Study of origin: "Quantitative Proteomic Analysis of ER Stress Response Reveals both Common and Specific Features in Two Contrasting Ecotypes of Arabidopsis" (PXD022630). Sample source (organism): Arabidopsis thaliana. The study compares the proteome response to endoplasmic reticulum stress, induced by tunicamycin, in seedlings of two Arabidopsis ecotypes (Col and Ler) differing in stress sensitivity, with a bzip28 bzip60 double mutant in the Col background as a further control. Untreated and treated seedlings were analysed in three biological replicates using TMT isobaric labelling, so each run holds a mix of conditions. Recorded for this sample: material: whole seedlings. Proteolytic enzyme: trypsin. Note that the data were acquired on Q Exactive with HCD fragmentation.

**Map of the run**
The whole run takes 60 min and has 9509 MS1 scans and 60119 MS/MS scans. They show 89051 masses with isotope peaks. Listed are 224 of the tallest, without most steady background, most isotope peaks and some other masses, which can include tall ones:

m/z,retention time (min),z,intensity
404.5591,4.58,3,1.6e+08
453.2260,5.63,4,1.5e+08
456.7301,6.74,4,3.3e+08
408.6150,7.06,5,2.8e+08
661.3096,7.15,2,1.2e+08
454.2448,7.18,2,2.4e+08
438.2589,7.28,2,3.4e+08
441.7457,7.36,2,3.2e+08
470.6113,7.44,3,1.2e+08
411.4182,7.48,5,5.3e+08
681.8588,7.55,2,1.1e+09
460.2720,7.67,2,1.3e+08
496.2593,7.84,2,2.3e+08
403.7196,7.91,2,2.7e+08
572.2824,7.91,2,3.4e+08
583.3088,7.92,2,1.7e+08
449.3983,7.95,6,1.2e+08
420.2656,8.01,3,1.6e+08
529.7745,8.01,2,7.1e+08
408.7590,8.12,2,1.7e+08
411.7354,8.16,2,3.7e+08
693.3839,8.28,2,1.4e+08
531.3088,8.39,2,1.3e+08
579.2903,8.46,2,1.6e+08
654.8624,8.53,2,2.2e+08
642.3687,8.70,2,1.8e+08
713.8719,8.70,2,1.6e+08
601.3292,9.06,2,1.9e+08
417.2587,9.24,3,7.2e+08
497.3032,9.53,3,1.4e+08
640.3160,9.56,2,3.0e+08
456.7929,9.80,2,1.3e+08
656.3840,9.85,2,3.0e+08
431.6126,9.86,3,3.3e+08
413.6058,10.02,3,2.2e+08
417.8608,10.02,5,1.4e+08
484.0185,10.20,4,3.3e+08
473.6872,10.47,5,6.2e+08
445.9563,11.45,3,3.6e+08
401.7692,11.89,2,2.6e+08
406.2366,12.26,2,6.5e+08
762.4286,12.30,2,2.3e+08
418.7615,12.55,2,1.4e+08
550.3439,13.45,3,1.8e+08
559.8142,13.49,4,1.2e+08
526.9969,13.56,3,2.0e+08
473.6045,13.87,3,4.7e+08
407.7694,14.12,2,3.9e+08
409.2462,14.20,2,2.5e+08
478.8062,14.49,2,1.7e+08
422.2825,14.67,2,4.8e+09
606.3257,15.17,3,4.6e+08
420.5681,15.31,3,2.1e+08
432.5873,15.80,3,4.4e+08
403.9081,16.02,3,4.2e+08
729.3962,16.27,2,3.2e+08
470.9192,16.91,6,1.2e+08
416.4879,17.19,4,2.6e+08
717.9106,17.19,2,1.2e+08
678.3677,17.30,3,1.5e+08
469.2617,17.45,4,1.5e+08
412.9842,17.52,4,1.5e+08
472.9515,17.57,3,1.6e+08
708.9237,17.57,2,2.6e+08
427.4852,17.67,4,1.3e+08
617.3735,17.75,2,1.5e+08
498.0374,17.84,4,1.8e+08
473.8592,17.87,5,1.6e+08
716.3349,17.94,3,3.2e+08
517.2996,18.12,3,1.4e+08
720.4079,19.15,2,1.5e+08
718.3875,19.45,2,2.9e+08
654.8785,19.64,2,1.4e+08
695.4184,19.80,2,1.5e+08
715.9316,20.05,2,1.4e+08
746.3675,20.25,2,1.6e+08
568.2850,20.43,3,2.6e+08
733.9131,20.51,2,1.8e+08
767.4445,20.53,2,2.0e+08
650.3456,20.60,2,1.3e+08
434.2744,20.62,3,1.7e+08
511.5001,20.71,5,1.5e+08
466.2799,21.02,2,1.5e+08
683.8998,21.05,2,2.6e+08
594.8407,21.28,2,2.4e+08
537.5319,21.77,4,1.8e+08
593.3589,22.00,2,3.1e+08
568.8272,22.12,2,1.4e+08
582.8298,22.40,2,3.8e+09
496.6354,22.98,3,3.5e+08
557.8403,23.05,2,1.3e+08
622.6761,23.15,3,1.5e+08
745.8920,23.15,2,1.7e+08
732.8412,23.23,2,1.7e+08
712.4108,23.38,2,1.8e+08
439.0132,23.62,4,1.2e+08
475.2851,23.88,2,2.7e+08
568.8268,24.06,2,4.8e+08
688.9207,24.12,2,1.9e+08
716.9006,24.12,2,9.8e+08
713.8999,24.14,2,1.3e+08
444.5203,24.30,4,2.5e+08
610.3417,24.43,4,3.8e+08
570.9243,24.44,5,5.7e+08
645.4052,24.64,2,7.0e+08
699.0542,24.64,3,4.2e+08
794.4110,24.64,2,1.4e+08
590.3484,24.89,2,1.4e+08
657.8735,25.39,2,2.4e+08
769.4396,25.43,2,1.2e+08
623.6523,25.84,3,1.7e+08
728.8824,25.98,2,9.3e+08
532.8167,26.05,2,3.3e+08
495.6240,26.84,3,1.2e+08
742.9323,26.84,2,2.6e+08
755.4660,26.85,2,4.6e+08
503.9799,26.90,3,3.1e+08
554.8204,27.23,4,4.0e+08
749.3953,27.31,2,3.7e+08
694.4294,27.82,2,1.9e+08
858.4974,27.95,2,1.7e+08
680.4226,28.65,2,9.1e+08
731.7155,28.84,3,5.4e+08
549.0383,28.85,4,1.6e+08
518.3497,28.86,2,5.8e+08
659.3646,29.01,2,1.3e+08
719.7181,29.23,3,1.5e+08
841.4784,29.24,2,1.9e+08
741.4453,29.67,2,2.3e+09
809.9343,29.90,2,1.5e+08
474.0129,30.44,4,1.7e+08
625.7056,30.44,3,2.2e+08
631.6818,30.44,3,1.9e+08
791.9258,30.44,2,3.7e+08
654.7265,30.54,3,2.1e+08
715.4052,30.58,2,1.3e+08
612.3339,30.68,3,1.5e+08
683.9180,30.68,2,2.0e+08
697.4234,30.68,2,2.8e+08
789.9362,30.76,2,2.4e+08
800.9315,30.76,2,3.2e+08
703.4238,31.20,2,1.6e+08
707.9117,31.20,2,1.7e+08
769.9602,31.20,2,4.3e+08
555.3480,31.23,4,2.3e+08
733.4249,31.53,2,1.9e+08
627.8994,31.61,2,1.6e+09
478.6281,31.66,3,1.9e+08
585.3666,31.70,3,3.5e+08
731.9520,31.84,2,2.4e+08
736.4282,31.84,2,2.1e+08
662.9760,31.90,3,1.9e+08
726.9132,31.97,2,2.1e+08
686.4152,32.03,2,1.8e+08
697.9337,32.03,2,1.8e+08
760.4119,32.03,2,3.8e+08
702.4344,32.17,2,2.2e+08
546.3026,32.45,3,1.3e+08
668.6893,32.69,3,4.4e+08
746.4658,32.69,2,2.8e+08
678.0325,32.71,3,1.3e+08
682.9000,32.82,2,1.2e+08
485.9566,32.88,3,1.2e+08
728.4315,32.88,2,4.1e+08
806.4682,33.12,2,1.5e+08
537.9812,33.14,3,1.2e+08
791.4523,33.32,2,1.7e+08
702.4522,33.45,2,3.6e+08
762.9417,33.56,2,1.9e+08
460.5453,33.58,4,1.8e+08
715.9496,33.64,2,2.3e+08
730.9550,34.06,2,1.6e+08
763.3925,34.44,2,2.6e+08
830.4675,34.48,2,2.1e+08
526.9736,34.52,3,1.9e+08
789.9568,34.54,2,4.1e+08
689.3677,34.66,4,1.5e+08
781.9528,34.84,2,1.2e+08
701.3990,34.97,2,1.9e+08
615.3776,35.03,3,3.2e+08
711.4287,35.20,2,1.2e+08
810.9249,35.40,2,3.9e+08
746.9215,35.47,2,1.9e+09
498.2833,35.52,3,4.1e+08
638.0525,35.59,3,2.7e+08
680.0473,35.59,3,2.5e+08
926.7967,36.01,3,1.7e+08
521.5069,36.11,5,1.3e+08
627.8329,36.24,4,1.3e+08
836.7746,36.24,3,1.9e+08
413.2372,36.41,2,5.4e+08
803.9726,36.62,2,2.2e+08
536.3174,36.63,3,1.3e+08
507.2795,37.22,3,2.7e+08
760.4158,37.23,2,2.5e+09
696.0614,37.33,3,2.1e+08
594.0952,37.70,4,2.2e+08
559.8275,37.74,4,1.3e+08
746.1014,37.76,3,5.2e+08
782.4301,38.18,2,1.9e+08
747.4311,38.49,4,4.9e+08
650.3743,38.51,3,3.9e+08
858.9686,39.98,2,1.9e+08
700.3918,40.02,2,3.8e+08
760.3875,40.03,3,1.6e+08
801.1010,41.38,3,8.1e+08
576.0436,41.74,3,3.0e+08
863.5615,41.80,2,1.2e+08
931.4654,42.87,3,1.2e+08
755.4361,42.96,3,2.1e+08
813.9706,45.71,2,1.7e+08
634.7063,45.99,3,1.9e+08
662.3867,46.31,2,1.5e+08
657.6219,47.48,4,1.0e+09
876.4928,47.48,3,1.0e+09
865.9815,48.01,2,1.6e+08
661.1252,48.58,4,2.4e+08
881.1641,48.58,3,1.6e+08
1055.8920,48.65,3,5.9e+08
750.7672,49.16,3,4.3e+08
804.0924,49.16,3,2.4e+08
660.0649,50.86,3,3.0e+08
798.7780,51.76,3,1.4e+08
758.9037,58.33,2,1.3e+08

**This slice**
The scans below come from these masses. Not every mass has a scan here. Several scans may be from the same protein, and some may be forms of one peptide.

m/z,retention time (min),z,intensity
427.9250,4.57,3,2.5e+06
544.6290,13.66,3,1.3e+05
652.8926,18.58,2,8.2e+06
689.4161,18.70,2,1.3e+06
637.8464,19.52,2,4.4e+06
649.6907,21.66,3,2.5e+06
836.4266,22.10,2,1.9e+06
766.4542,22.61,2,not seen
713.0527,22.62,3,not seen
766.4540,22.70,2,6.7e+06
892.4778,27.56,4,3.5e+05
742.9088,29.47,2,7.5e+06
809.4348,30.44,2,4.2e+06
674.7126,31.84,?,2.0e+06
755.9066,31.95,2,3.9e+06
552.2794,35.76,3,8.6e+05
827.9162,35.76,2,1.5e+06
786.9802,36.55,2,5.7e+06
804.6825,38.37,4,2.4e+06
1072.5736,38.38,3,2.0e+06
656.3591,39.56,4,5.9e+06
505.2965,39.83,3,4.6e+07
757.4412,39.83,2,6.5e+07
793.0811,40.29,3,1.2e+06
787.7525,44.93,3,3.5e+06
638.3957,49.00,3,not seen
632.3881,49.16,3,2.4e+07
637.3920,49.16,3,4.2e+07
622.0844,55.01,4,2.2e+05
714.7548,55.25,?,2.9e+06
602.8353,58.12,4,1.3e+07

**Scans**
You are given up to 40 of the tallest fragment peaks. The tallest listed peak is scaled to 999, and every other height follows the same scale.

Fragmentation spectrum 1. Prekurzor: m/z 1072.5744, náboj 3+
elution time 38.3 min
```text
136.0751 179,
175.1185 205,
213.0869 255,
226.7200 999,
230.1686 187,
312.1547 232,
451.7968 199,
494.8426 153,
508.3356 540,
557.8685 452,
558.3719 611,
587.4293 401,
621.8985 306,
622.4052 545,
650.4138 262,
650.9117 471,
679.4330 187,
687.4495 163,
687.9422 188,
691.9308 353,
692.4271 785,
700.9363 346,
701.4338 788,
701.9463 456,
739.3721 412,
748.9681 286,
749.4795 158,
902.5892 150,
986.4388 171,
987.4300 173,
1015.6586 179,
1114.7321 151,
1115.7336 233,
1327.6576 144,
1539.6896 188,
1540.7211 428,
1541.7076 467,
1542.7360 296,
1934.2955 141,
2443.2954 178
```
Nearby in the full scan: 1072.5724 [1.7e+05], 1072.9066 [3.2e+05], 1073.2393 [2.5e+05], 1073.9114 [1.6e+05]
Sequence: [+229.1629]-K[+229.1629]PAFLVQGTLYPDVIESC[+57.0215]PPPGTDR 99%
Protein: GMP synthase [glutamine-hydrolyzing] (AXX17_At1g57100, A0A178W8M8)
Fragment annotation:
Y immonium 136.0751
y1 175.1185
PD internal 213.0869
whole tag 230.1686
PDV internal 312.1547
b4 2+ 451.7968
b5 2+ 508.3356
b6 2+ 557.8685
b6 2+ isotope 558.3719
b1 587.4293
b7 2+ 621.8985
b8 2+ 650.4138
b9-H2O 2+ 691.9308
b9-NH3 2+ 692.4271
b9 2+ 700.9363
y7 739.3721
b10-NH3 2+ 748.9681
b10-NH3 2+ isotope 749.4795
b4 902.5892
y9 986.4388
y9 isotope 987.4300
b5 1015.6586
b6 1114.7321
y12 1327.6576
y14 1539.6896

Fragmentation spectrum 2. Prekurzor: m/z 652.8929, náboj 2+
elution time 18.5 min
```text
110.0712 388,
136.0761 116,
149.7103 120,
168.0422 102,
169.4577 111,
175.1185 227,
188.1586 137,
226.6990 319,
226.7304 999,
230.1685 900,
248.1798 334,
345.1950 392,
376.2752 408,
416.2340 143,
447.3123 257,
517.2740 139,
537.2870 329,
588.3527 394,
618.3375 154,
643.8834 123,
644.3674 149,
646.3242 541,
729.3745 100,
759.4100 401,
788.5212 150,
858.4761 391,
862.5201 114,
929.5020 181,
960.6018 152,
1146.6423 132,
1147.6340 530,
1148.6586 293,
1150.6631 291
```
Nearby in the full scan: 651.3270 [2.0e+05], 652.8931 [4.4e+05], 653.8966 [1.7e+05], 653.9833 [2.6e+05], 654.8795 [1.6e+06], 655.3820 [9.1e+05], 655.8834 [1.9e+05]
Sequence: [+229.1629]-DATELVAK[+229.1629] 99%
Protein: T-complex protein 1 subunit alpha (CCT1, P28769)
Fragment annotation:
whole tag 230.1685
b1 345.1950
y1 376.2752
b2 416.2340
y2 447.3123
b3 517.2740
a4 618.3375
parent-H2O 2+ 643.8834
b4 646.3242
b5 759.4100
y5 788.5212
b6 858.4761
b7 929.5020
y7 960.6018

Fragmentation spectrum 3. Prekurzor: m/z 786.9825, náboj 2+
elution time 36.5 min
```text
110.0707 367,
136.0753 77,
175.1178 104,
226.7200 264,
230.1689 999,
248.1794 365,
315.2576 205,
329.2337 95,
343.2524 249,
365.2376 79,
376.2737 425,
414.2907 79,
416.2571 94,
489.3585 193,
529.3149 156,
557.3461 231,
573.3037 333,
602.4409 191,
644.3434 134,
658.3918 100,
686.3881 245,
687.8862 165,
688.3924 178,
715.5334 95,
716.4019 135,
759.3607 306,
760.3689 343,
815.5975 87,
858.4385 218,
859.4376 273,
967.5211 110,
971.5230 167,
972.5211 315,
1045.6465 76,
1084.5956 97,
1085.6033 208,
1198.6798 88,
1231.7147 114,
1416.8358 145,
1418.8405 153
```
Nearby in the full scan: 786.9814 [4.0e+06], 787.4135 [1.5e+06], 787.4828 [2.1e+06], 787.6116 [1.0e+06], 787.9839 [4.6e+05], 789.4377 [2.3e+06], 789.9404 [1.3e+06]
Sequence: [+229.1629]-IADDDVILIK[+229.1629] 99%
Protein: T-complex protein 1 subunit alpha (CCT1, P28769)
Fragment annotation:
whole tag 230.1689
a1 315.2576
b1 343.2524
y1 376.2737
b2 414.2907
y2 489.3585
b3 529.3149
y3 602.4409
b4 644.3434
y4 715.5334
b5 759.3607
b6 858.4385
b7 971.5230
b8 1084.5956

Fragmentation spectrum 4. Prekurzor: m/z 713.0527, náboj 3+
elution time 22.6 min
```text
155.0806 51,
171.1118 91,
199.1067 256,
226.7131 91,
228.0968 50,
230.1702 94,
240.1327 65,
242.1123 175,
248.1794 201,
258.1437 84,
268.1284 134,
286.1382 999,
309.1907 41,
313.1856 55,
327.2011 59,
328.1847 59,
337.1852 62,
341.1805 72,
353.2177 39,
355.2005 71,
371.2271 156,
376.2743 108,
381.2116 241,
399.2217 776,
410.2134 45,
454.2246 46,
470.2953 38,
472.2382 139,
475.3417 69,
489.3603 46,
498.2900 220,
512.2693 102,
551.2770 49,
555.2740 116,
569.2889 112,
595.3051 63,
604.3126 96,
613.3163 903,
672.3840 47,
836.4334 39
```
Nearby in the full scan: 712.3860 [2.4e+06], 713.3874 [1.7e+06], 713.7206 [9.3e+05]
Sequence: [+229.1629]-TQNVM[+15.9949]AC[+57.0215]QAVSNIVK[+229.1629] 60%
Protein: T-complex protein 1 subunit alpha (CCT1, P28769), if the peptide is right
Fragment annotation:
whole tag 230.1702
y1 376.2743
y2 475.3417
b4 672.3840

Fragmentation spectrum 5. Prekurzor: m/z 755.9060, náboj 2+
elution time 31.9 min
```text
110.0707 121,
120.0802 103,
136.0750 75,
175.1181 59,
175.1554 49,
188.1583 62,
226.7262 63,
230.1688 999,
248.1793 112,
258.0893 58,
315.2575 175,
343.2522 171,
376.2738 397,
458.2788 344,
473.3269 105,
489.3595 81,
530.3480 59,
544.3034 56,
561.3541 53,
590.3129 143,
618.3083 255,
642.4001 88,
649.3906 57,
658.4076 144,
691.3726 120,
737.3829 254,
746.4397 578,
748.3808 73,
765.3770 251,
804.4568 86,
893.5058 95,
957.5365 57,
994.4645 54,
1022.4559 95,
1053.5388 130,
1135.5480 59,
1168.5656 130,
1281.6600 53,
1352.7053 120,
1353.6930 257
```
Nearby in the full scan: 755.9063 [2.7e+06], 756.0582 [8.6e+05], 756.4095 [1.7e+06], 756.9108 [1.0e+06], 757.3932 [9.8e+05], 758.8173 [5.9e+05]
Sequence: [+229.1629]-IDC[+57.0215]FPC[+57.0215]IK[+229.1629] 99%
Protein: Patched family protein (ATNPC1-2, F4JTN1)
Fragment annotation:
F immonium 120.0802
whole tag 230.1688
PC[+57.0215] internal 258.0893
a1 315.2575
b1 343.2522
y1 376.2738
b2 458.2788
y2 489.3595
a3 590.3129
b3 618.3083
y3 649.3906
a4 737.3829
y4 746.4397
b4 765.3770
y5 893.5058
a6 994.4645
b6 1022.4559
y6 1053.5388
b7 1135.5480
y7 1168.5656
Probable co-eluting peptide: [+229.1629]-QWFISTC[+57.0215]GVEGNPGQK[+229.1629] [z=3] - b2 544.3034, y3 561.3541, y4 658.4076, b3 691.3726, b4 804.4568

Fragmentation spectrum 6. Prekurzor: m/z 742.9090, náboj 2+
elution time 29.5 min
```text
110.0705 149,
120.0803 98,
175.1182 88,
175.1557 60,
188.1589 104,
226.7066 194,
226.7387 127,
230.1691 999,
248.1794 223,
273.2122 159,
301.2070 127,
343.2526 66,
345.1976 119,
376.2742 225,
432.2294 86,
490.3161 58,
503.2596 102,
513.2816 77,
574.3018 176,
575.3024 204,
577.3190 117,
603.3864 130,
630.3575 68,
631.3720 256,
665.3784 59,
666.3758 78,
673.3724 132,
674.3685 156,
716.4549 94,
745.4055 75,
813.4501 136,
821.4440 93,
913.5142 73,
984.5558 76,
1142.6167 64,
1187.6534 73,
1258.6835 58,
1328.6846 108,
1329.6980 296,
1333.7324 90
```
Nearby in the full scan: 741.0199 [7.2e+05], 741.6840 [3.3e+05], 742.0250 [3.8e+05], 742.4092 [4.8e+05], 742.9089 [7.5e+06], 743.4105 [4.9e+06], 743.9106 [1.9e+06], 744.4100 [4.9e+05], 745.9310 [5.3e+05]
Sequence: not identified

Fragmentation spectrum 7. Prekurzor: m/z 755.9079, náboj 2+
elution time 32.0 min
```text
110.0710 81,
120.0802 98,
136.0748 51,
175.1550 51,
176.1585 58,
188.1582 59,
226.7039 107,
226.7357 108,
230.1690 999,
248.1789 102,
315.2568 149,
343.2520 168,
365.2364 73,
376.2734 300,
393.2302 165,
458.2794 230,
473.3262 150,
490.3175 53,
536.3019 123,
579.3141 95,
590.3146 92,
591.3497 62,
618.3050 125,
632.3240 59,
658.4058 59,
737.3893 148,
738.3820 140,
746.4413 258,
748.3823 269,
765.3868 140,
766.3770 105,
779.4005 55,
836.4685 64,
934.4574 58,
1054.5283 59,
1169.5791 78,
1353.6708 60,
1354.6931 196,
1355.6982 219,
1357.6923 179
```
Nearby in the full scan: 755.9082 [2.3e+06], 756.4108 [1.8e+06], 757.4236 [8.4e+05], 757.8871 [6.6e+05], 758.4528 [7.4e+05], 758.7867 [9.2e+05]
Same precursor as scan 5 and at about the same time. The peaks in common include scan 5's b1, b2, b3, b4, y1 and y4.
Sequence: [+229.1629]-IDC[+57.0215]FPC[+57.0215]IK[+229.1629] 98%
Protein: Patched family protein (ATNPC1-2, F4JTN1)
Fragment annotation:
F immonium 120.0802
whole tag 230.1690
a1 315.2568
b1 343.2520
y1 376.2734
b2 458.2794
a3 590.3146
b3 618.3050
a4 737.3893
a4 isotope 738.3820
y4 746.4413
b4 765.3868
b4 isotope 766.3770

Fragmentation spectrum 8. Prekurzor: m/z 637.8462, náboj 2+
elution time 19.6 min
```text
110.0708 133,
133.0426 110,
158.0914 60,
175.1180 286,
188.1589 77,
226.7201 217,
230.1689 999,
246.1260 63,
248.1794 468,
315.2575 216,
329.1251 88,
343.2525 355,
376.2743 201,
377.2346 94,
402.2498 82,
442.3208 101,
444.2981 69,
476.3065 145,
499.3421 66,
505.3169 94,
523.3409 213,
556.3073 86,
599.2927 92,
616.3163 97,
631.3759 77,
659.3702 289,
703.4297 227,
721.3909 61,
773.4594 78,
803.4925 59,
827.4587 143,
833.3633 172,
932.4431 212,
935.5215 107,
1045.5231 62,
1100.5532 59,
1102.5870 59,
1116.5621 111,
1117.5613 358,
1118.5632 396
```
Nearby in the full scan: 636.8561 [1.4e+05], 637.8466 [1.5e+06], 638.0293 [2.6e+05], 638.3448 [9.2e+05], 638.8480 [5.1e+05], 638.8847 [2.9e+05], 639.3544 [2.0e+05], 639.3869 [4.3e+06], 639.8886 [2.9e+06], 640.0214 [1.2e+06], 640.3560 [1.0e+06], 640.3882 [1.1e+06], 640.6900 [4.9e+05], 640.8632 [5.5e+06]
Sequence: [+229.1629]-LVGC[+57.0215]PAC[+57.0215]LR 90%; [+229.1629]-IVGC[+57.0215]PAC[+57.0215]LR 5%
Protein: Patched family protein (ATNPC1-2, F4JTN1)
Fragment annotation (top candidate):
C(cam) immonium 133.0426
y1-NH3 158.0914
y1 175.1180
whole tag 230.1689
a1 315.2575
C[+57.0215]PA internal 329.1251
b1 343.2525
b2 442.3208
b3 499.3421
y5-NH3 599.2927
y5 616.3163
a4 631.3759
b4 659.3702
b6 827.4587
y7 833.3633
y8 932.4431

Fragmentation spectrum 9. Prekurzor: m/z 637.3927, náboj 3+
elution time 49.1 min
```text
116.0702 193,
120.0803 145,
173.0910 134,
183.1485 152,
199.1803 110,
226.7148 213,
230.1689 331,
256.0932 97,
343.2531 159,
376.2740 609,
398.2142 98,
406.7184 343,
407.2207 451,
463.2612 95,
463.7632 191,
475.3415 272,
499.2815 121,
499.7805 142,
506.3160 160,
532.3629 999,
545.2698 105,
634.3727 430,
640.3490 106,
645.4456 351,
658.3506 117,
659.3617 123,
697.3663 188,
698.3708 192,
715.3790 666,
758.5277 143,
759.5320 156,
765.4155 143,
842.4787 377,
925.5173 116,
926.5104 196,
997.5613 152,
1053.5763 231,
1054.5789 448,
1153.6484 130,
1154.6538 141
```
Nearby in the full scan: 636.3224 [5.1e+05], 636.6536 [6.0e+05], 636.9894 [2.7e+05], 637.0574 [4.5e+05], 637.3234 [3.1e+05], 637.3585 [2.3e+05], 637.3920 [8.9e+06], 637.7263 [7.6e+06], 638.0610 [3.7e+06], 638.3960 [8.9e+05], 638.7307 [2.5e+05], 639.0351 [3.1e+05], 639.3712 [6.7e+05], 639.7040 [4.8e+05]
Sequence: [+229.1629]-GEELGPLAGVLIGVK[+229.1629] 99%
Protein: Glutamyl-tRNA(Gln) amidotransferase subunit A, chloroplastic/mitochondrial (GATA, Q9LI77)
Fragment annotation:
whole tag 230.1689
y1 376.2740
y2 475.3415
y3 532.3629
b3 545.2698
b4-H2O 640.3490
y4 645.4456
b4 658.3506
b5-H2O 697.3663
b5 715.3790
y5 758.5277
b7 925.5173
b9 1053.5763

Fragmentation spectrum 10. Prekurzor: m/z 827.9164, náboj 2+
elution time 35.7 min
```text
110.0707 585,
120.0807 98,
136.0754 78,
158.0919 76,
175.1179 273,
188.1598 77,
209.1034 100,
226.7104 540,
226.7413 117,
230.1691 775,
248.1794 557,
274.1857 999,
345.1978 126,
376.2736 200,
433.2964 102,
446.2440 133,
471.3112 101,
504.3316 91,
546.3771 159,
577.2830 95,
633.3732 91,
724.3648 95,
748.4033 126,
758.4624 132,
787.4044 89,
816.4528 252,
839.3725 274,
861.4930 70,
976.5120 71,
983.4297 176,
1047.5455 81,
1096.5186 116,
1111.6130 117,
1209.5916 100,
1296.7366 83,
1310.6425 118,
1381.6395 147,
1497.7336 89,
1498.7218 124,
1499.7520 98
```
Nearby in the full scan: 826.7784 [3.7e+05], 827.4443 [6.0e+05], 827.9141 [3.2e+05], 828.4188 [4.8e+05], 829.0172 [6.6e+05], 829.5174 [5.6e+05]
Sequence: [+229.1629]-DTMFDSGLLGDVR 99%
Protein: Uncharacterized protein (C24_LOCUS5509, A0A5S9WTI5)
Fragment annotation:
F immonium 120.0807
y1-NH3 158.0919
y1 175.1179
whole tag 230.1691
y2 274.1857
b1 345.1978
b2 446.2440
b3 577.2830
b4 724.3648
y8 816.4528
b5 839.3725
b7 983.4297
b8 1096.5186
b9 1209.5916
y12 1310.6425
b11 1381.6395

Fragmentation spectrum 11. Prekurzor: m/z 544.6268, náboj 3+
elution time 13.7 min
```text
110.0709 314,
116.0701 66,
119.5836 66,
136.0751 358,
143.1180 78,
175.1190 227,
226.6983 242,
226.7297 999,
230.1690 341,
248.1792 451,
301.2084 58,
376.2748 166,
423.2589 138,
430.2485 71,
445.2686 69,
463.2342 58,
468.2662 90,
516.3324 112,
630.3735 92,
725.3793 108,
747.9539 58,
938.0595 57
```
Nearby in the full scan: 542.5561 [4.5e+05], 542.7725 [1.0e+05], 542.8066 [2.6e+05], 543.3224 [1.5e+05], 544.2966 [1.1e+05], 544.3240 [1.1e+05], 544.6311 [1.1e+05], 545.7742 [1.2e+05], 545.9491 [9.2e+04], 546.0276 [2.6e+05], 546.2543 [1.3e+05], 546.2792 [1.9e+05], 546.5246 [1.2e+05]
Sequence: unknown

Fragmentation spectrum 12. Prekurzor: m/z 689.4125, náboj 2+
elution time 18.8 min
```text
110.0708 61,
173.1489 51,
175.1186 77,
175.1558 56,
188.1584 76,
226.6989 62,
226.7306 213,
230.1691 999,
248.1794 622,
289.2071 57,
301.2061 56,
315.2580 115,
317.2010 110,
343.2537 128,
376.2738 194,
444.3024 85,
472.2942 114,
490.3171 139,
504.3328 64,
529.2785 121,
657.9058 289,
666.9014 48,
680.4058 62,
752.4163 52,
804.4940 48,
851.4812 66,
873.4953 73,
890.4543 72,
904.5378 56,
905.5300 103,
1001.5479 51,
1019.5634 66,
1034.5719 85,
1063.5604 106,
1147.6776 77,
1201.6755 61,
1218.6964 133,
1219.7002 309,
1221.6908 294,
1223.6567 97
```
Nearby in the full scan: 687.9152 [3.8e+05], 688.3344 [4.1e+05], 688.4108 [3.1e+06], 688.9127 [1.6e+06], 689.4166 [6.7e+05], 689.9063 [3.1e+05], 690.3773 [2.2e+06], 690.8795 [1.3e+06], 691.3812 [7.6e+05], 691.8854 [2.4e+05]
Sequence: [+229.1629]-LETGLEQK[+229.1629] with an M+2 precursor 90%
Protein: Patched family protein (ATNPC1-2, F4JTN1)
Fragment annotation:
whole tag 230.1691
a1 315.2580
b1 343.2537
y1 376.2738
a2 444.3024
b2 472.2942
y2 504.3328
y6 904.5378
y6 isotope 905.5300

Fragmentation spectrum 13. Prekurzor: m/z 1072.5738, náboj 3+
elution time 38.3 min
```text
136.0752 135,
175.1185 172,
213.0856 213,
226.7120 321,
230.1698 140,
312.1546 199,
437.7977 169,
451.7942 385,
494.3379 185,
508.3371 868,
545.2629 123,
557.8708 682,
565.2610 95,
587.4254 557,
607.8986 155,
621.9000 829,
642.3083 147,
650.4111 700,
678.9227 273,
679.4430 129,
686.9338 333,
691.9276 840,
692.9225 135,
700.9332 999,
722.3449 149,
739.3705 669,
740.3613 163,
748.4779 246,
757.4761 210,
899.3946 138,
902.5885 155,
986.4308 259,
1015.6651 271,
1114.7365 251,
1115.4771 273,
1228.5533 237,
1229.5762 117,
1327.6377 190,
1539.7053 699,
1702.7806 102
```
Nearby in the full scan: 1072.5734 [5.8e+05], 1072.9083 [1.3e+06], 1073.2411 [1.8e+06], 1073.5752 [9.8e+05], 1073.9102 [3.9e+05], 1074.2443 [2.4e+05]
The same precursor as scan 1 and at about the same time. Shared peaks include scan 1's b7 2+, b8 2+, b9 2+, y1, y7, y9, y12 and y14.
Sequence: [+229.1629]-K[+229.1629]PAFLVQGTLYPDVIESC[+57.0215]PPPGTDR 99%
Protein: GMP synthase [glutamine-hydrolyzing] (AXX17_At1g57100, A0A178W8M8)
Fragment annotation:
Y immonium 136.0752
y1 175.1185
PD internal 213.0856
whole tag 230.1698
PDV internal 312.1546
b4 2+ 451.7942
b5 2+ 508.3371
y5 545.2629
b6 2+ 557.8708
PPPGTD internal 565.2610
b1 587.4254
b7 2+ 621.9000
b8 2+ 650.4111
b9-H2O 2+ 691.9276
b9 2+ 700.9332
y7-NH3 722.3449
y7 739.3705
y7 isotope 740.3613
b10-H2O 2+ 748.4779
b10 2+ 757.4761
y8 899.3946
b4 902.5885
y9 986.4308
b5 1015.6651
b6 1114.7365
y10 1115.4771
y11 1228.5533
y11 isotope 1229.5762
y12 1327.6377
y14 1539.7053
y15 1702.7806

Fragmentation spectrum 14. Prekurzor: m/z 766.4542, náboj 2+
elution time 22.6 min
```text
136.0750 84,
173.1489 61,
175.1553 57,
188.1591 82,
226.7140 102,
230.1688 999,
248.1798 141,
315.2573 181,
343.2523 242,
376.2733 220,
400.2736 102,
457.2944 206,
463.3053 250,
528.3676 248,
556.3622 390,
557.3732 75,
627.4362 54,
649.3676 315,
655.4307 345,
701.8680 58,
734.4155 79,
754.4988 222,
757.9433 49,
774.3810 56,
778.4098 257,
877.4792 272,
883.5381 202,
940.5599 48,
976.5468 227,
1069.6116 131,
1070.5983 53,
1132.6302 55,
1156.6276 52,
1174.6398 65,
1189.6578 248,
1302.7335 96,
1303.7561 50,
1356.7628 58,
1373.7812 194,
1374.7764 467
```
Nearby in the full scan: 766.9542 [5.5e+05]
Sequence: [+229.1629]-LGGVVVEGESK[+229.1629] 99%
Protein: GMP synthase [glutamine-hydrolyzing] (AXX17_At1g57100, A0A178W8M8)
Fragment annotation:
whole tag 230.1688
a1 315.2573
b1 343.2523
y1 376.2733
b2 400.2736
b3 457.2944
y2 463.3053
a4 528.3676
b4 556.3622
b4 isotope 557.3732
a5 627.4362
y4 649.3676
b5 655.4307
b6 754.4988
parent-NH3 2+ 757.9433
y5 778.4098
y6 877.4792
b7 883.5381
b8 940.5599
y7 976.5468
b9 1069.6116
b9 isotope 1070.5983
y9 1132.6302
b10 1156.6276
y10 1189.6578

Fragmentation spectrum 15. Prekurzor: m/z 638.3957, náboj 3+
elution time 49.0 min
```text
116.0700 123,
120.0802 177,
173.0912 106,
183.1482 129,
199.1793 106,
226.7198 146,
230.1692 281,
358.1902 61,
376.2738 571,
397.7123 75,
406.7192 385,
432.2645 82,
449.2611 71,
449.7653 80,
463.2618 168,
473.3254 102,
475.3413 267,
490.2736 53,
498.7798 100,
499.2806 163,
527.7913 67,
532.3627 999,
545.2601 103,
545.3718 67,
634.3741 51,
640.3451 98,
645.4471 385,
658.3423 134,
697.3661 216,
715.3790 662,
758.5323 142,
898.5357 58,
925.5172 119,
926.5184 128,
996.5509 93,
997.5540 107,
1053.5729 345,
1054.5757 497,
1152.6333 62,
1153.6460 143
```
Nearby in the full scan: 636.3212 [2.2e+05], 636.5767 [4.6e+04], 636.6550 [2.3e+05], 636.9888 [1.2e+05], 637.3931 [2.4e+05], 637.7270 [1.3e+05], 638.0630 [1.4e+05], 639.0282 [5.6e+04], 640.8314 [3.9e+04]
Sequence: [+229.1629]-GEELGPLAGVLIGVK[+229.1629] with an M+3 precursor 99%
Protein: Glutamyl-tRNA(Gln) amidotransferase subunit A, chloroplastic/mitochondrial (GATA, Q9LI77)
Fragment annotation:
whole tag 230.1692
y1 376.2738
y2 475.3413
y3 532.3627
b4-H2O 640.3451
y4 645.4471
b5-H2O 697.3661
b5 715.3790
y5 758.5323
b7 925.5172
b7 isotope 926.5184
b8 996.5509
b8 isotope 997.5540
b9 1053.5729
b9 isotope 1054.5757
b10 1152.6333
b10 isotope 1153.6460

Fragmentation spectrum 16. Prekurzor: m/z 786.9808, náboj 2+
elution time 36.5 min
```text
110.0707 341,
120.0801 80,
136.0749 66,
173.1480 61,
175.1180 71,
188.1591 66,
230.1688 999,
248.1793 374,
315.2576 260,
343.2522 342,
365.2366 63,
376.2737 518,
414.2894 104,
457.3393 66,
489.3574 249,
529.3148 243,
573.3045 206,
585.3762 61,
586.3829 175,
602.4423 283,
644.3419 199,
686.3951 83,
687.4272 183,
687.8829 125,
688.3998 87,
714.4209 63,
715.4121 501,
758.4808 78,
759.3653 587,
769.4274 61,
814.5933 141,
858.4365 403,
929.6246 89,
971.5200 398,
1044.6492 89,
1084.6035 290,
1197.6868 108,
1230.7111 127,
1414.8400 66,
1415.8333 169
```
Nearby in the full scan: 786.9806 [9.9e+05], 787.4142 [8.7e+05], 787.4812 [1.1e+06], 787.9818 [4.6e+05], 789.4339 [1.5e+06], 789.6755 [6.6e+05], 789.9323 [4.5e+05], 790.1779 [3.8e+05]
Same precursor as scan 3 and at about the same time. Shared peaks include that scan's b4, b5, b6, b7, b8, y1, y2 and y3.
Sequence: [+229.1629]-IADDDVILIK[+229.1629] 99%
Protein: T-complex protein 1 subunit alpha (CCT1, P28769)
Fragment annotation:
whole tag 230.1688
a1 315.2576
b1 343.2522
y1 376.2737
b2 414.2894
y2 489.3574
b3 529.3148
y3 602.4423
b4 644.3419
b5 759.3653
y5 814.5933
b6 858.4365
y6 929.6246
b7 971.5200
y7 1044.6492
b8 1084.6035
b9 1197.6868
y9 1230.7111

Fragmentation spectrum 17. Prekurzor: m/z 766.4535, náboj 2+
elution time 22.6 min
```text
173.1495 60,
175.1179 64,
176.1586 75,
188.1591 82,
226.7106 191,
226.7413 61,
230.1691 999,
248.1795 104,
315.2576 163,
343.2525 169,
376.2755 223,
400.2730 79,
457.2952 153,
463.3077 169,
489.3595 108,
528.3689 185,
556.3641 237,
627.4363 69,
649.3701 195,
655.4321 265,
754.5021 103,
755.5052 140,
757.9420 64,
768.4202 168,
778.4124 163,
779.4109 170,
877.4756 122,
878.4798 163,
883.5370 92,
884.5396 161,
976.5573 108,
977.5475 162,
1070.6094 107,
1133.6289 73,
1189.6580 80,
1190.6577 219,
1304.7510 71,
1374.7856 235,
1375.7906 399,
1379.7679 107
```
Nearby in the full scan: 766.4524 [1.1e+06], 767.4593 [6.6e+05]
Same precursor as scan 14 and at about the same time. Shared peaks include scan 14's b7, y1, y2, y4, y5, y6, y7 and y10.
Sequence: [+229.1629]-LGGVVVEGESK[+229.1629] 99%
Protein: GMP synthase [glutamine-hydrolyzing] (AXX17_At1g57100, A0A178W8M8)
Fragment annotation:
whole tag 230.1691
a1 315.2576
b1 343.2525
y1 376.2755
b2 400.2730
b3 457.2952
y2 463.3077
a4 528.3689
b4 556.3641
a5 627.4363
y4 649.3701
b5 655.4321
b6 754.5021
parent-NH3 2+ 757.9420
y5 778.4124
y6 877.4756
b7 883.5370
y7 976.5573
y10 1189.6580

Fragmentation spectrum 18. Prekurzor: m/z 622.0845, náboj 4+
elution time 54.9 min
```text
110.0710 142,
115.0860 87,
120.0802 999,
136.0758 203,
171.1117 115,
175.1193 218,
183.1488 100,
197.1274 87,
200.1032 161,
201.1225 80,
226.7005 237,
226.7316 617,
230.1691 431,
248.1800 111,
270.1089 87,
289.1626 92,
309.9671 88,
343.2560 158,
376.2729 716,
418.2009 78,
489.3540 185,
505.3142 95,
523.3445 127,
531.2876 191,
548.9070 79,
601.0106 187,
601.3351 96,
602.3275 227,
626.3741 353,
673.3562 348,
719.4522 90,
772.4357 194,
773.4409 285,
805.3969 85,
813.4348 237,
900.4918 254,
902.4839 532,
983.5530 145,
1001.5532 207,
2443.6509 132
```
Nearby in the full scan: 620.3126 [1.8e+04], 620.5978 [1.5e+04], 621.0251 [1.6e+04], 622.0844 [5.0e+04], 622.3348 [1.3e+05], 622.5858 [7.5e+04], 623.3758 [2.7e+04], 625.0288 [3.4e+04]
Sequence: [+229.1629]-LPEGFEVVAQSAQGAVAALENR 99%
Protein: GMP synthase [glutamine-hydrolyzing] (AXX17_At1g57100, A0A178W8M8)
Fragment annotation:
F immonium 120.0802
VA internal 171.1117
y1 175.1193
AQ internal 200.1032
whole tag 230.1691
y2 289.1626
b1 343.2560
y3 418.2009
y4 531.2876
y5 602.3275
b4 626.3741
y7 772.4357
b5 773.4409
y9 900.4918
b6 902.4839
b7 1001.5532

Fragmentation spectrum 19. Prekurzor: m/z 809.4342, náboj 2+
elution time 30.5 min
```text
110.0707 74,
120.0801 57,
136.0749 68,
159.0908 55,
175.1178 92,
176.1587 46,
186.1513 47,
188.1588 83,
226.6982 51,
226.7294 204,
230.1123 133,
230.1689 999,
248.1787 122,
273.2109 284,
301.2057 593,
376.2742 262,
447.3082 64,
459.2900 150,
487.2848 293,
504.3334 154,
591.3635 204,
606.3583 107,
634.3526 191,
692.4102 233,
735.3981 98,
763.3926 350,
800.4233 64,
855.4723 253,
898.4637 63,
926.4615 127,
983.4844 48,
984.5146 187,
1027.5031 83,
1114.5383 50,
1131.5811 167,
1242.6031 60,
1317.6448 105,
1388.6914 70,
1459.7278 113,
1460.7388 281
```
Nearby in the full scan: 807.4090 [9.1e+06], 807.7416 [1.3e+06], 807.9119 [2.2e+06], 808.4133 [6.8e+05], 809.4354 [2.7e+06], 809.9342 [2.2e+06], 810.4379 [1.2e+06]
Sequence: [+229.1629]-AWFEYTSGAK[+229.1629] 99%
Protein: Uncharacterized protein (C24_LOCUS5509, A0A5S9WTI5)
Fragment annotation:
F immonium 120.0801
Y immonium 136.0749
W immonium 159.0908
whole tag 230.1689
a1 273.2109
b1 301.2057
y1 376.2742
y2 447.3082
a2 459.2900
b2 487.2848
y3 504.3334
y4 591.3635
a3 606.3583
b3 634.3526
y5 692.4102
a4 735.3981
b4 763.3926
parent-H2O 2+ 800.4233
y6 855.4723
a5 898.4637
b5 926.4615
y7 984.5146
b6 1027.5031
b7 1114.5383
y8 1131.5811
b9 1242.6031

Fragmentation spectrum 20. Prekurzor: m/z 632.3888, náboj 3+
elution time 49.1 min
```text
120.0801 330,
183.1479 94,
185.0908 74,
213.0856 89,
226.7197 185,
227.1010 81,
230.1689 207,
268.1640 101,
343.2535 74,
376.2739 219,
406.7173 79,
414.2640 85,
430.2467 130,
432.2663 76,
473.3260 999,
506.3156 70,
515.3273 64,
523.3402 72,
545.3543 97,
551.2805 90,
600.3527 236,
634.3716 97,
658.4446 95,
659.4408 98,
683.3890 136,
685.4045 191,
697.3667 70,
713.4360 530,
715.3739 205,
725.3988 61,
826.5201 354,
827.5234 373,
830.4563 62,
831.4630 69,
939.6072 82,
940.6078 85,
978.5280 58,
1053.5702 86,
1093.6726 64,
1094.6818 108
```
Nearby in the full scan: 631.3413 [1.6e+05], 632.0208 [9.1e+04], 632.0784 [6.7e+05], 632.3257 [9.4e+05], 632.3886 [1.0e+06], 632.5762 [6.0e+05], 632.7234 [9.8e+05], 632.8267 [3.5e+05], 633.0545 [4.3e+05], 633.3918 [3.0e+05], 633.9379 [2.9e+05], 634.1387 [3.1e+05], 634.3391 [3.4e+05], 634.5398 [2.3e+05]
Sequence: [+229.1629]-IEQLILATVPDPK[+229.1629] 99%
Protein: Patched family protein (ATNPC1-2, F4JTN1)
Fragment annotation:
PD-CO internal 185.0908
PD internal 213.0856
whole tag 230.1689
b1 343.2535
y1 376.2739
y2 473.3260
b3 600.3527
y4 685.4045
b4 713.4360
b5 826.5201
b5 isotope 827.5234
b6 939.6072
b6 isotope 940.6078
b8-H2O 1093.6726

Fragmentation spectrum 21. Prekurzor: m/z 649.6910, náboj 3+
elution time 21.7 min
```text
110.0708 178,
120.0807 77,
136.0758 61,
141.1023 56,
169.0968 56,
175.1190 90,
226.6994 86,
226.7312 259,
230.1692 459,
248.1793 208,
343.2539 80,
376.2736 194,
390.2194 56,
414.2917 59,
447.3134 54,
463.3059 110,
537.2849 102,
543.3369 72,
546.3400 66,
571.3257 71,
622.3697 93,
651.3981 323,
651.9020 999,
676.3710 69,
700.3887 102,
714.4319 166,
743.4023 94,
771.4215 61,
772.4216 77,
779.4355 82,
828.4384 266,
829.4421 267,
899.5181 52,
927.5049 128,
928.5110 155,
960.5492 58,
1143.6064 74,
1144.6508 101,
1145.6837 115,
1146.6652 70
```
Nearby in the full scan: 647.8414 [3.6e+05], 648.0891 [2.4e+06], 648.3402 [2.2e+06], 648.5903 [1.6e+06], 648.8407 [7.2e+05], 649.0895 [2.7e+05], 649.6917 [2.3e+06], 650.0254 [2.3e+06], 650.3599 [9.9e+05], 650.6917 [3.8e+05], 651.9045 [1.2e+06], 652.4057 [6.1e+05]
Sequence: [+229.1629]-NNLEAGVIEPAM[+15.9949]SK[+229.1629] 99%
Protein: T-complex protein 1 subunit alpha (CCT1, P28769)
Fragment annotation:
whole tag 230.1692
y1 376.2736
y2 463.3059
a3 543.3369
y3-CH4SO 546.3400
y5-CH4SO 714.4319
b5 771.4215
b6 828.4384
b6 isotope 829.4421
a7 899.5181
b7 927.5049

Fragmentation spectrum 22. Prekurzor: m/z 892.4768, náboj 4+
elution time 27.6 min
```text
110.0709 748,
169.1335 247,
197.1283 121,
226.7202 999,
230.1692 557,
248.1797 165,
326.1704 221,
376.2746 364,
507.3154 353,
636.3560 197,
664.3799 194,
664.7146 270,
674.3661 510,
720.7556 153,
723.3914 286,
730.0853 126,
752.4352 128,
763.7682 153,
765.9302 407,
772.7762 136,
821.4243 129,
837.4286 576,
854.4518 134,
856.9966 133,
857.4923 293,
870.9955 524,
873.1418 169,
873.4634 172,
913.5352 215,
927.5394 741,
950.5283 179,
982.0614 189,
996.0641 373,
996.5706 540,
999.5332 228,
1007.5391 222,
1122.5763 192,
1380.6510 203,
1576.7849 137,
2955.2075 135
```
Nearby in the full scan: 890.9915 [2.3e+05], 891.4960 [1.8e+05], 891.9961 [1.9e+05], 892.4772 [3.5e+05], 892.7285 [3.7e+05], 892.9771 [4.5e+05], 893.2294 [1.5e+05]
Sequence: [+229.1629]-NTTQPLDSSK[+229.1629]PLLHPVEEDGINSEMK[+229.1629] 99%
Protein: Patched family protein (ATNPC1-2, F4JTN1)
Fragment annotation:
H immonium 110.0709
PV-CO internal 169.1335
PV internal 197.1283
whole tag 230.1692
PLD internal 326.1704
y1 376.2746
y2 507.3154
y3 636.3560
b14 3+ 664.3799
b14 3+ isotope 664.7146
b4 674.3661
y4 723.3914
b10 2+ 765.9302
b17 3+ 772.7762
y5 837.4286
PLDSSK[+229.1629] internal 857.4923
b12 2+ 870.9955
b20 3+ 873.1418
b20 3+ isotope 873.4634
b13 2+ 927.5394
y6 950.5283
b14 2+ 996.0641
b14 2+ isotope 996.5706
b7 999.5332
y7 1007.5391
y8 1122.5763
y10 1380.6510
y12 1576.7849

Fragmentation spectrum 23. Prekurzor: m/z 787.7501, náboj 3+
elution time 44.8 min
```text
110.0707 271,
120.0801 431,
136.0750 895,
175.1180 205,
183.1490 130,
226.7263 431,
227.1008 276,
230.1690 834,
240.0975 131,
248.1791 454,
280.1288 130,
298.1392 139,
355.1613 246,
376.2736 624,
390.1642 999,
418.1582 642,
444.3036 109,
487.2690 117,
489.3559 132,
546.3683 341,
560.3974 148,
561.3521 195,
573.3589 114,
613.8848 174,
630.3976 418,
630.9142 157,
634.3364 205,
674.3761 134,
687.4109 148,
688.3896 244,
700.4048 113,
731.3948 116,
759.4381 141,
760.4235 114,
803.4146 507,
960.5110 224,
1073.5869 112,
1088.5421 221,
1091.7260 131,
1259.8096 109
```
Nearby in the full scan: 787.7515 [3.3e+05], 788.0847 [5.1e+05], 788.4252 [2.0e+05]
Sequence: [+229.1629]-MLVDDIGDVTITNDGATILR 90%
Protein: T-complex protein 1 subunit alpha (CCT1, P28769)
Fragment annotation:
y1 175.1180
whole tag 230.1690
b3 573.3589
y6 630.3976
b4 688.3896
b5 803.4146
y9 960.5110
y10 1073.5869
b8 1088.5421

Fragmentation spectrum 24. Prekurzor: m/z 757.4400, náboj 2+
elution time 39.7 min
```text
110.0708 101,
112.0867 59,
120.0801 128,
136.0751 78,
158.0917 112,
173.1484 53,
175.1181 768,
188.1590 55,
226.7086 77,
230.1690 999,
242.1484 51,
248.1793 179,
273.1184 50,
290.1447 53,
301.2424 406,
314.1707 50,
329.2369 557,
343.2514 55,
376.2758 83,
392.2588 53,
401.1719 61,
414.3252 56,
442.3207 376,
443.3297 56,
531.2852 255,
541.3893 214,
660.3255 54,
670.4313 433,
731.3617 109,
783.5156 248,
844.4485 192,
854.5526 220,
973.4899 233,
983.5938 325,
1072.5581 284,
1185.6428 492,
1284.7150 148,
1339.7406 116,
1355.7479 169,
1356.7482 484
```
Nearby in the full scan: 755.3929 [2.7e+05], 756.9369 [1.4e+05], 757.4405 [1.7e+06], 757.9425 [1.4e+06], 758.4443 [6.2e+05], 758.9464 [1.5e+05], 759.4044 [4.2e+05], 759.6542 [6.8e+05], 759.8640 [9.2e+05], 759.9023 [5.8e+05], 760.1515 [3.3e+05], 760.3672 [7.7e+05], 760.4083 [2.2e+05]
Sequence: [+229.1629]-VLVELAELQDR 99%
Protein: T-complex protein 1 subunit alpha (CCT1, P28769)
Fragment annotation:
R-NH3 immonium 112.0867
y1-NH3 158.0917
y1 175.1181
whole tag 230.1690
LQ internal 242.1484
y2-NH3 273.1184
y2 290.1447
a1 301.2424
ELA internal 314.1707
b1 329.2369
y3-NH3 401.1719
a2 414.3252
b2 442.3207
b2 isotope 443.3297
y4 531.2852
b3 541.3893
y5 660.3255
b4 670.4313
y6 731.3617
b5 783.5156
y7 844.4485
b6 854.5526
y8 973.4899
b7 983.5938
y9 1072.5581
y10 1185.6428

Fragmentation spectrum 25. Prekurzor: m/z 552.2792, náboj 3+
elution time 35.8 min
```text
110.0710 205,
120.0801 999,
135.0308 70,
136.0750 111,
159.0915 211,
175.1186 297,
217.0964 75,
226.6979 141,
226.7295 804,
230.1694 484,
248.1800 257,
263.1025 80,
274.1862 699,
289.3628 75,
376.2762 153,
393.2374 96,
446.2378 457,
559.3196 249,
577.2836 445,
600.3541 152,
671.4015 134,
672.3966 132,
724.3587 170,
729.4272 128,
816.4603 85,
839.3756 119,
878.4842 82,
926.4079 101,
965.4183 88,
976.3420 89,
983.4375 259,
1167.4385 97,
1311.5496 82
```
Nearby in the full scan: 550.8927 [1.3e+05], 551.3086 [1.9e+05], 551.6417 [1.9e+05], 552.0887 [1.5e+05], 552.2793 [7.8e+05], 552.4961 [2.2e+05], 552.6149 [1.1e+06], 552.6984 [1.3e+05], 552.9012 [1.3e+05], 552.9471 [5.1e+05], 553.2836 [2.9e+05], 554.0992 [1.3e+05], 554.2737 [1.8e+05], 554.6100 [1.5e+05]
Same neutral mass as scan 10, at another charge and at about the same time. Recurring here: scan 10's b2, b3, b4, b5, b7, y1, y2 and y8.
Sequence: [+229.1629]-DTMFDSGLLGDVR 99%
Protein: Uncharacterized protein (C24_LOCUS5509, A0A5S9WTI5)
Fragment annotation:
F immonium 120.0801
y1 175.1186
whole tag 230.1694
FD internal 263.1025
y2 274.1862
b2 446.2378
y5 559.3196
b3 577.2836
y6 672.3966
b4 724.3587
y7 729.4272
y8 816.4603
b5 839.3756
b6 926.4079
b7-H2O 965.4183
b7 983.4375

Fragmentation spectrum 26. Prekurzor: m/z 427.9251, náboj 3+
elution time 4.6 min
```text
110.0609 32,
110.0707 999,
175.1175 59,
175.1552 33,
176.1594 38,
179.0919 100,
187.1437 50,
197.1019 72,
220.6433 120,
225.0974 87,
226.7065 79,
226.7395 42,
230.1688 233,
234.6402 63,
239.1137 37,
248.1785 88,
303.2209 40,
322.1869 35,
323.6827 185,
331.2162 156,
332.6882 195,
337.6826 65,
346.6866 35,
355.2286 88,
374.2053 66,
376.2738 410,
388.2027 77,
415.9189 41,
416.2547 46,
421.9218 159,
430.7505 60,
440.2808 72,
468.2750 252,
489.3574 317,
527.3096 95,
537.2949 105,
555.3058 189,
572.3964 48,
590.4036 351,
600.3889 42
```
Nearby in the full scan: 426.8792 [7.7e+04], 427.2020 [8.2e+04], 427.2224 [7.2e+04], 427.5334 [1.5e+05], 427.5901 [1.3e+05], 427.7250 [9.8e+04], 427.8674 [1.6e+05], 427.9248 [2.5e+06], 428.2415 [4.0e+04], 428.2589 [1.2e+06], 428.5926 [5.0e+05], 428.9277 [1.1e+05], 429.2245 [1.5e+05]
Sequence: [+229.1629]-THSHTIK[+229.1629] 99%
Protein: GMP synthase [glutamine-hydrolyzing] (AXX17_At1g57100, A0A178W8M8)
Fragment annotation:
H immonium 110.0707
HS-CO internal 197.1019
HS internal 225.0974
whole tag 230.1688
b2 2+ 234.6402
HT internal 239.1137
a1 303.2209
b1 331.2162
b4-H2O 2+ 337.6826
b4 2+ 346.6866
y4-H2O 2+ 355.2286
y1 376.2738
b5-H2O 2+ 388.2027
parent-H2O 3+ 421.9218
a2 440.2808
b2 468.2750
y2 489.3574
a3 527.3096
b3-H2O 537.2949
b3 555.3058
y3-H2O 572.3964
y3 590.4036

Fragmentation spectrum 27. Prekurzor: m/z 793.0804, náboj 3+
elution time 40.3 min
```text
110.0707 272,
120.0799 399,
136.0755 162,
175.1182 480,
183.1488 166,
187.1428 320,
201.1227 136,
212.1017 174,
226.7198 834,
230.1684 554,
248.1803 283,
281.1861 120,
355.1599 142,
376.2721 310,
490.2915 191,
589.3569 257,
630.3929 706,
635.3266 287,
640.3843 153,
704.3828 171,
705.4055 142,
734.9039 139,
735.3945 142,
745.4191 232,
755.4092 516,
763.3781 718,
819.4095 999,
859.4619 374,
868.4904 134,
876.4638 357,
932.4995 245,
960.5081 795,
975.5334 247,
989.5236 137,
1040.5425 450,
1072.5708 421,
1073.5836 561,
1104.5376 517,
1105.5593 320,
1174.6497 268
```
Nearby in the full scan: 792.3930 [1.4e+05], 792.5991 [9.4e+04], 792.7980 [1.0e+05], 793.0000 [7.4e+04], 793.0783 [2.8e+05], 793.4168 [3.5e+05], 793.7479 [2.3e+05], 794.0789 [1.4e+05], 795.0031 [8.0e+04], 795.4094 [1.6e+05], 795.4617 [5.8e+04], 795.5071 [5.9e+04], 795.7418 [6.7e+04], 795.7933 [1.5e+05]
Against scan 23, the neutral mass is about 15.99 Da heavier. Recurring here: that scan's y1, y6, y9 and y10. Moved by the same mass: scan 23's b3 to 589.3569, b4 to 704.3828, b5 to 819.4095, b8 to 1104.5376.
Sequence: [+229.1629]-M[+15.9949]LVDDIGDVTITNDGATILR 99%
Protein: T-complex protein 1 subunit alpha (CCT1, P28769)
Fragment annotation:
y1 175.1182
VT internal 201.1227
whole tag 230.1684
b2 490.2915
b3 589.3569
y6 630.3929
b4-CH4SO 640.3843
b4 704.3828
y7 745.4191
b5-CH4SO 755.4092
b5 819.4095
y8 859.4619
b6-CH4SO 868.4904
b6 932.4995
y9 960.5081
b7 989.5236
b8-CH4SO 1040.5425
y10 1073.5836
b8 1104.5376
b8 isotope 1105.5593
y11 1174.6497

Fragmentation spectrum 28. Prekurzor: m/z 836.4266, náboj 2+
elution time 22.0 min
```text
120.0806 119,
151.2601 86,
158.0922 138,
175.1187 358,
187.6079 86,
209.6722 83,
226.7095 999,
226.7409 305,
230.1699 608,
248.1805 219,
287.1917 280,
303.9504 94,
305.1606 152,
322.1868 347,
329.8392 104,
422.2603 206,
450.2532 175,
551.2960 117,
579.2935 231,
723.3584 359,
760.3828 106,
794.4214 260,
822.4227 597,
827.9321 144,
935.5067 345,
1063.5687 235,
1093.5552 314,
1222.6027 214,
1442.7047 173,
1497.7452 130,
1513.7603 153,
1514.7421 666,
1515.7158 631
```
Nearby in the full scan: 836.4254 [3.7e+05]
Sequence: [+229.1629]-GYESGVIQASEFR 99%
Protein: Patched family protein (ATNPC1-2, F4JTN1)
Fragment annotation:
F immonium 120.0806
y1-NH3 158.0922
y1 175.1187
whole tag 230.1699
b1 287.1917
y2-NH3 305.1606
y2 322.1868
a2 422.2603
b2 450.2532
a3 551.2960
b3 579.2935
b5 723.3584
a6 794.4214
b6 822.4227
parent-NH3 2+ 827.9321
b7 935.5067
b8 1063.5687
y10 1093.5552
y11 1222.6027
b12 1497.7452

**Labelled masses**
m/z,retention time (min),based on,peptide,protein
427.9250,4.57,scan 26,[+229.1629]-THSHTIK[+229.1629],GMP synthase [glutamine-hydrolyzing] (A0A178W8M8)
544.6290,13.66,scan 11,unlabelled,-
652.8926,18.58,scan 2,[+229.1629]-DATELVAK[+229.1629],CCT1
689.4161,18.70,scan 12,[+229.1629]-LETGLEQK[+229.1629] with an M+2 precursor,ATNPC1-2
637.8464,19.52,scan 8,[+229.1629]-LVGC[+57.0215]PAC[+57.0215]LR,ATNPC1-2
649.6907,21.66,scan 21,[+229.1629]-NNLEAGVIEPAM[+15.9949]SK[+229.1629],CCT1
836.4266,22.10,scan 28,[+229.1629]-GYESGVIQASEFR,ATNPC1-2
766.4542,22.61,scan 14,[+229.1629]-LGGVVVEGESK[+229.1629],GMP synthase [glutamine-hydrolyzing] (A0A178W8M8)
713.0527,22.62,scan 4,[+229.1629]-TQNVM[+15.9949]AC[+57.0215]QAVSNIVK[+229.1629] (uncertain),"CCT1, if the peptide is right"
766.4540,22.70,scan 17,[+229.1629]-LGGVVVEGESK[+229.1629],GMP synthase [glutamine-hydrolyzing] (A0A178W8M8)
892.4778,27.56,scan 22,[+229.1629]-NTTQPLDSSK[+229.1629]PLLHPVEEDGINSEMK[+229.1629],ATNPC1-2
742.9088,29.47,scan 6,unlabelled,-
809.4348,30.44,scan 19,[+229.1629]-AWFEYTSGAK[+229.1629],Uncharacterized protein (A0A5S9WTI5)
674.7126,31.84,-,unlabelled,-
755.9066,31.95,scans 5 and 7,[+229.1629]-IDC[+57.0215]FPC[+57.0215]IK[+229.1629],ATNPC1-2
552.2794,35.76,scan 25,[+229.1629]-DTMFDSGLLGDVR,Uncharacterized protein (A0A5S9WTI5)
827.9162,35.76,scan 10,[+229.1629]-DTMFDSGLLGDVR,Uncharacterized protein (A0A5S9WTI5)
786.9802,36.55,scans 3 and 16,[+229.1629]-IADDDVILIK[+229.1629],CCT1
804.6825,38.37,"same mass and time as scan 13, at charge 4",[+229.1629]-K[+229.1629]PAFLVQGTLYPDVIESC[+57.0215]PPPGTDR,GMP synthase [glutamine-hydrolyzing] (A0A178W8M8)
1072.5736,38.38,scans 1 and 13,[+229.1629]-K[+229.1629]PAFLVQGTLYPDVIESC[+57.0215]PPPGTDR,GMP synthase [glutamine-hydrolyzing] (A0A178W8M8)
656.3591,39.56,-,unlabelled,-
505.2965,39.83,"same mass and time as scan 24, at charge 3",[+229.1629]-VLVELAELQDR,CCT1
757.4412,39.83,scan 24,[+229.1629]-VLVELAELQDR,CCT1
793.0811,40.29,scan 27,[+229.1629]-M[+15.9949]LVDDIGDVTITNDGATILR,CCT1
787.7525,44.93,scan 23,[+229.1629]-MLVDDIGDVTITNDGATILR,CCT1
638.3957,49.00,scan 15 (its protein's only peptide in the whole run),[+229.1629]-GEELGPLAGVLIGVK[+229.1629] with an M+3 precursor,GATA (rests on one peptide)
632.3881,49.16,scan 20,[+229.1629]-IEQLILATVPDPK[+229.1629],ATNPC1-2
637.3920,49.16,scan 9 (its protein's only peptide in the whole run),[+229.1629]-GEELGPLAGVLIGVK[+229.1629],GATA (rests on one peptide)
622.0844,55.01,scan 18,[+229.1629]-LPEGFEVVAQSAQGAVAALENR,GMP synthase [glutamine-hydrolyzing] (A0A178W8M8)
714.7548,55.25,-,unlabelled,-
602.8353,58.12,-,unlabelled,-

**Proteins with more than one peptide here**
- Scans 1, 13, 14, 17, 18 and 26: 4 peptides of GMP synthase [glutamine-hydrolyzing] (AXX17_At1g57100, A0A178W8M8). These scans cover residues 101-111, 149-170 and 333-364 of its 534 residues.
- Scans 2, 3, 16, 21, 23, 24 and 27: 5 peptides of T-complex protein 1 subunit alpha (CCT1, P28769). These scans cover residues 47-66, 77-87, 359-368, 462-469 and 500-513 of its 545 residues. Scan 4 may belong here too.
- Scans 5, 7, 8, 12, 20, 22 and 28: 6 peptides of Patched family protein (ATNPC1-2, F4JTN1). These scans cover residues 104-112, 301-326, 417-429, 806-813, 870-877 and 1057-1069 of its 1297 residues.
- Scans 10, 19 and 25: 2 peptides of Uncharacterized protein (C24_LOCUS5509, A0A5S9WTI5). These scans cover residues 143-155 and 276-285 of its 364 residues.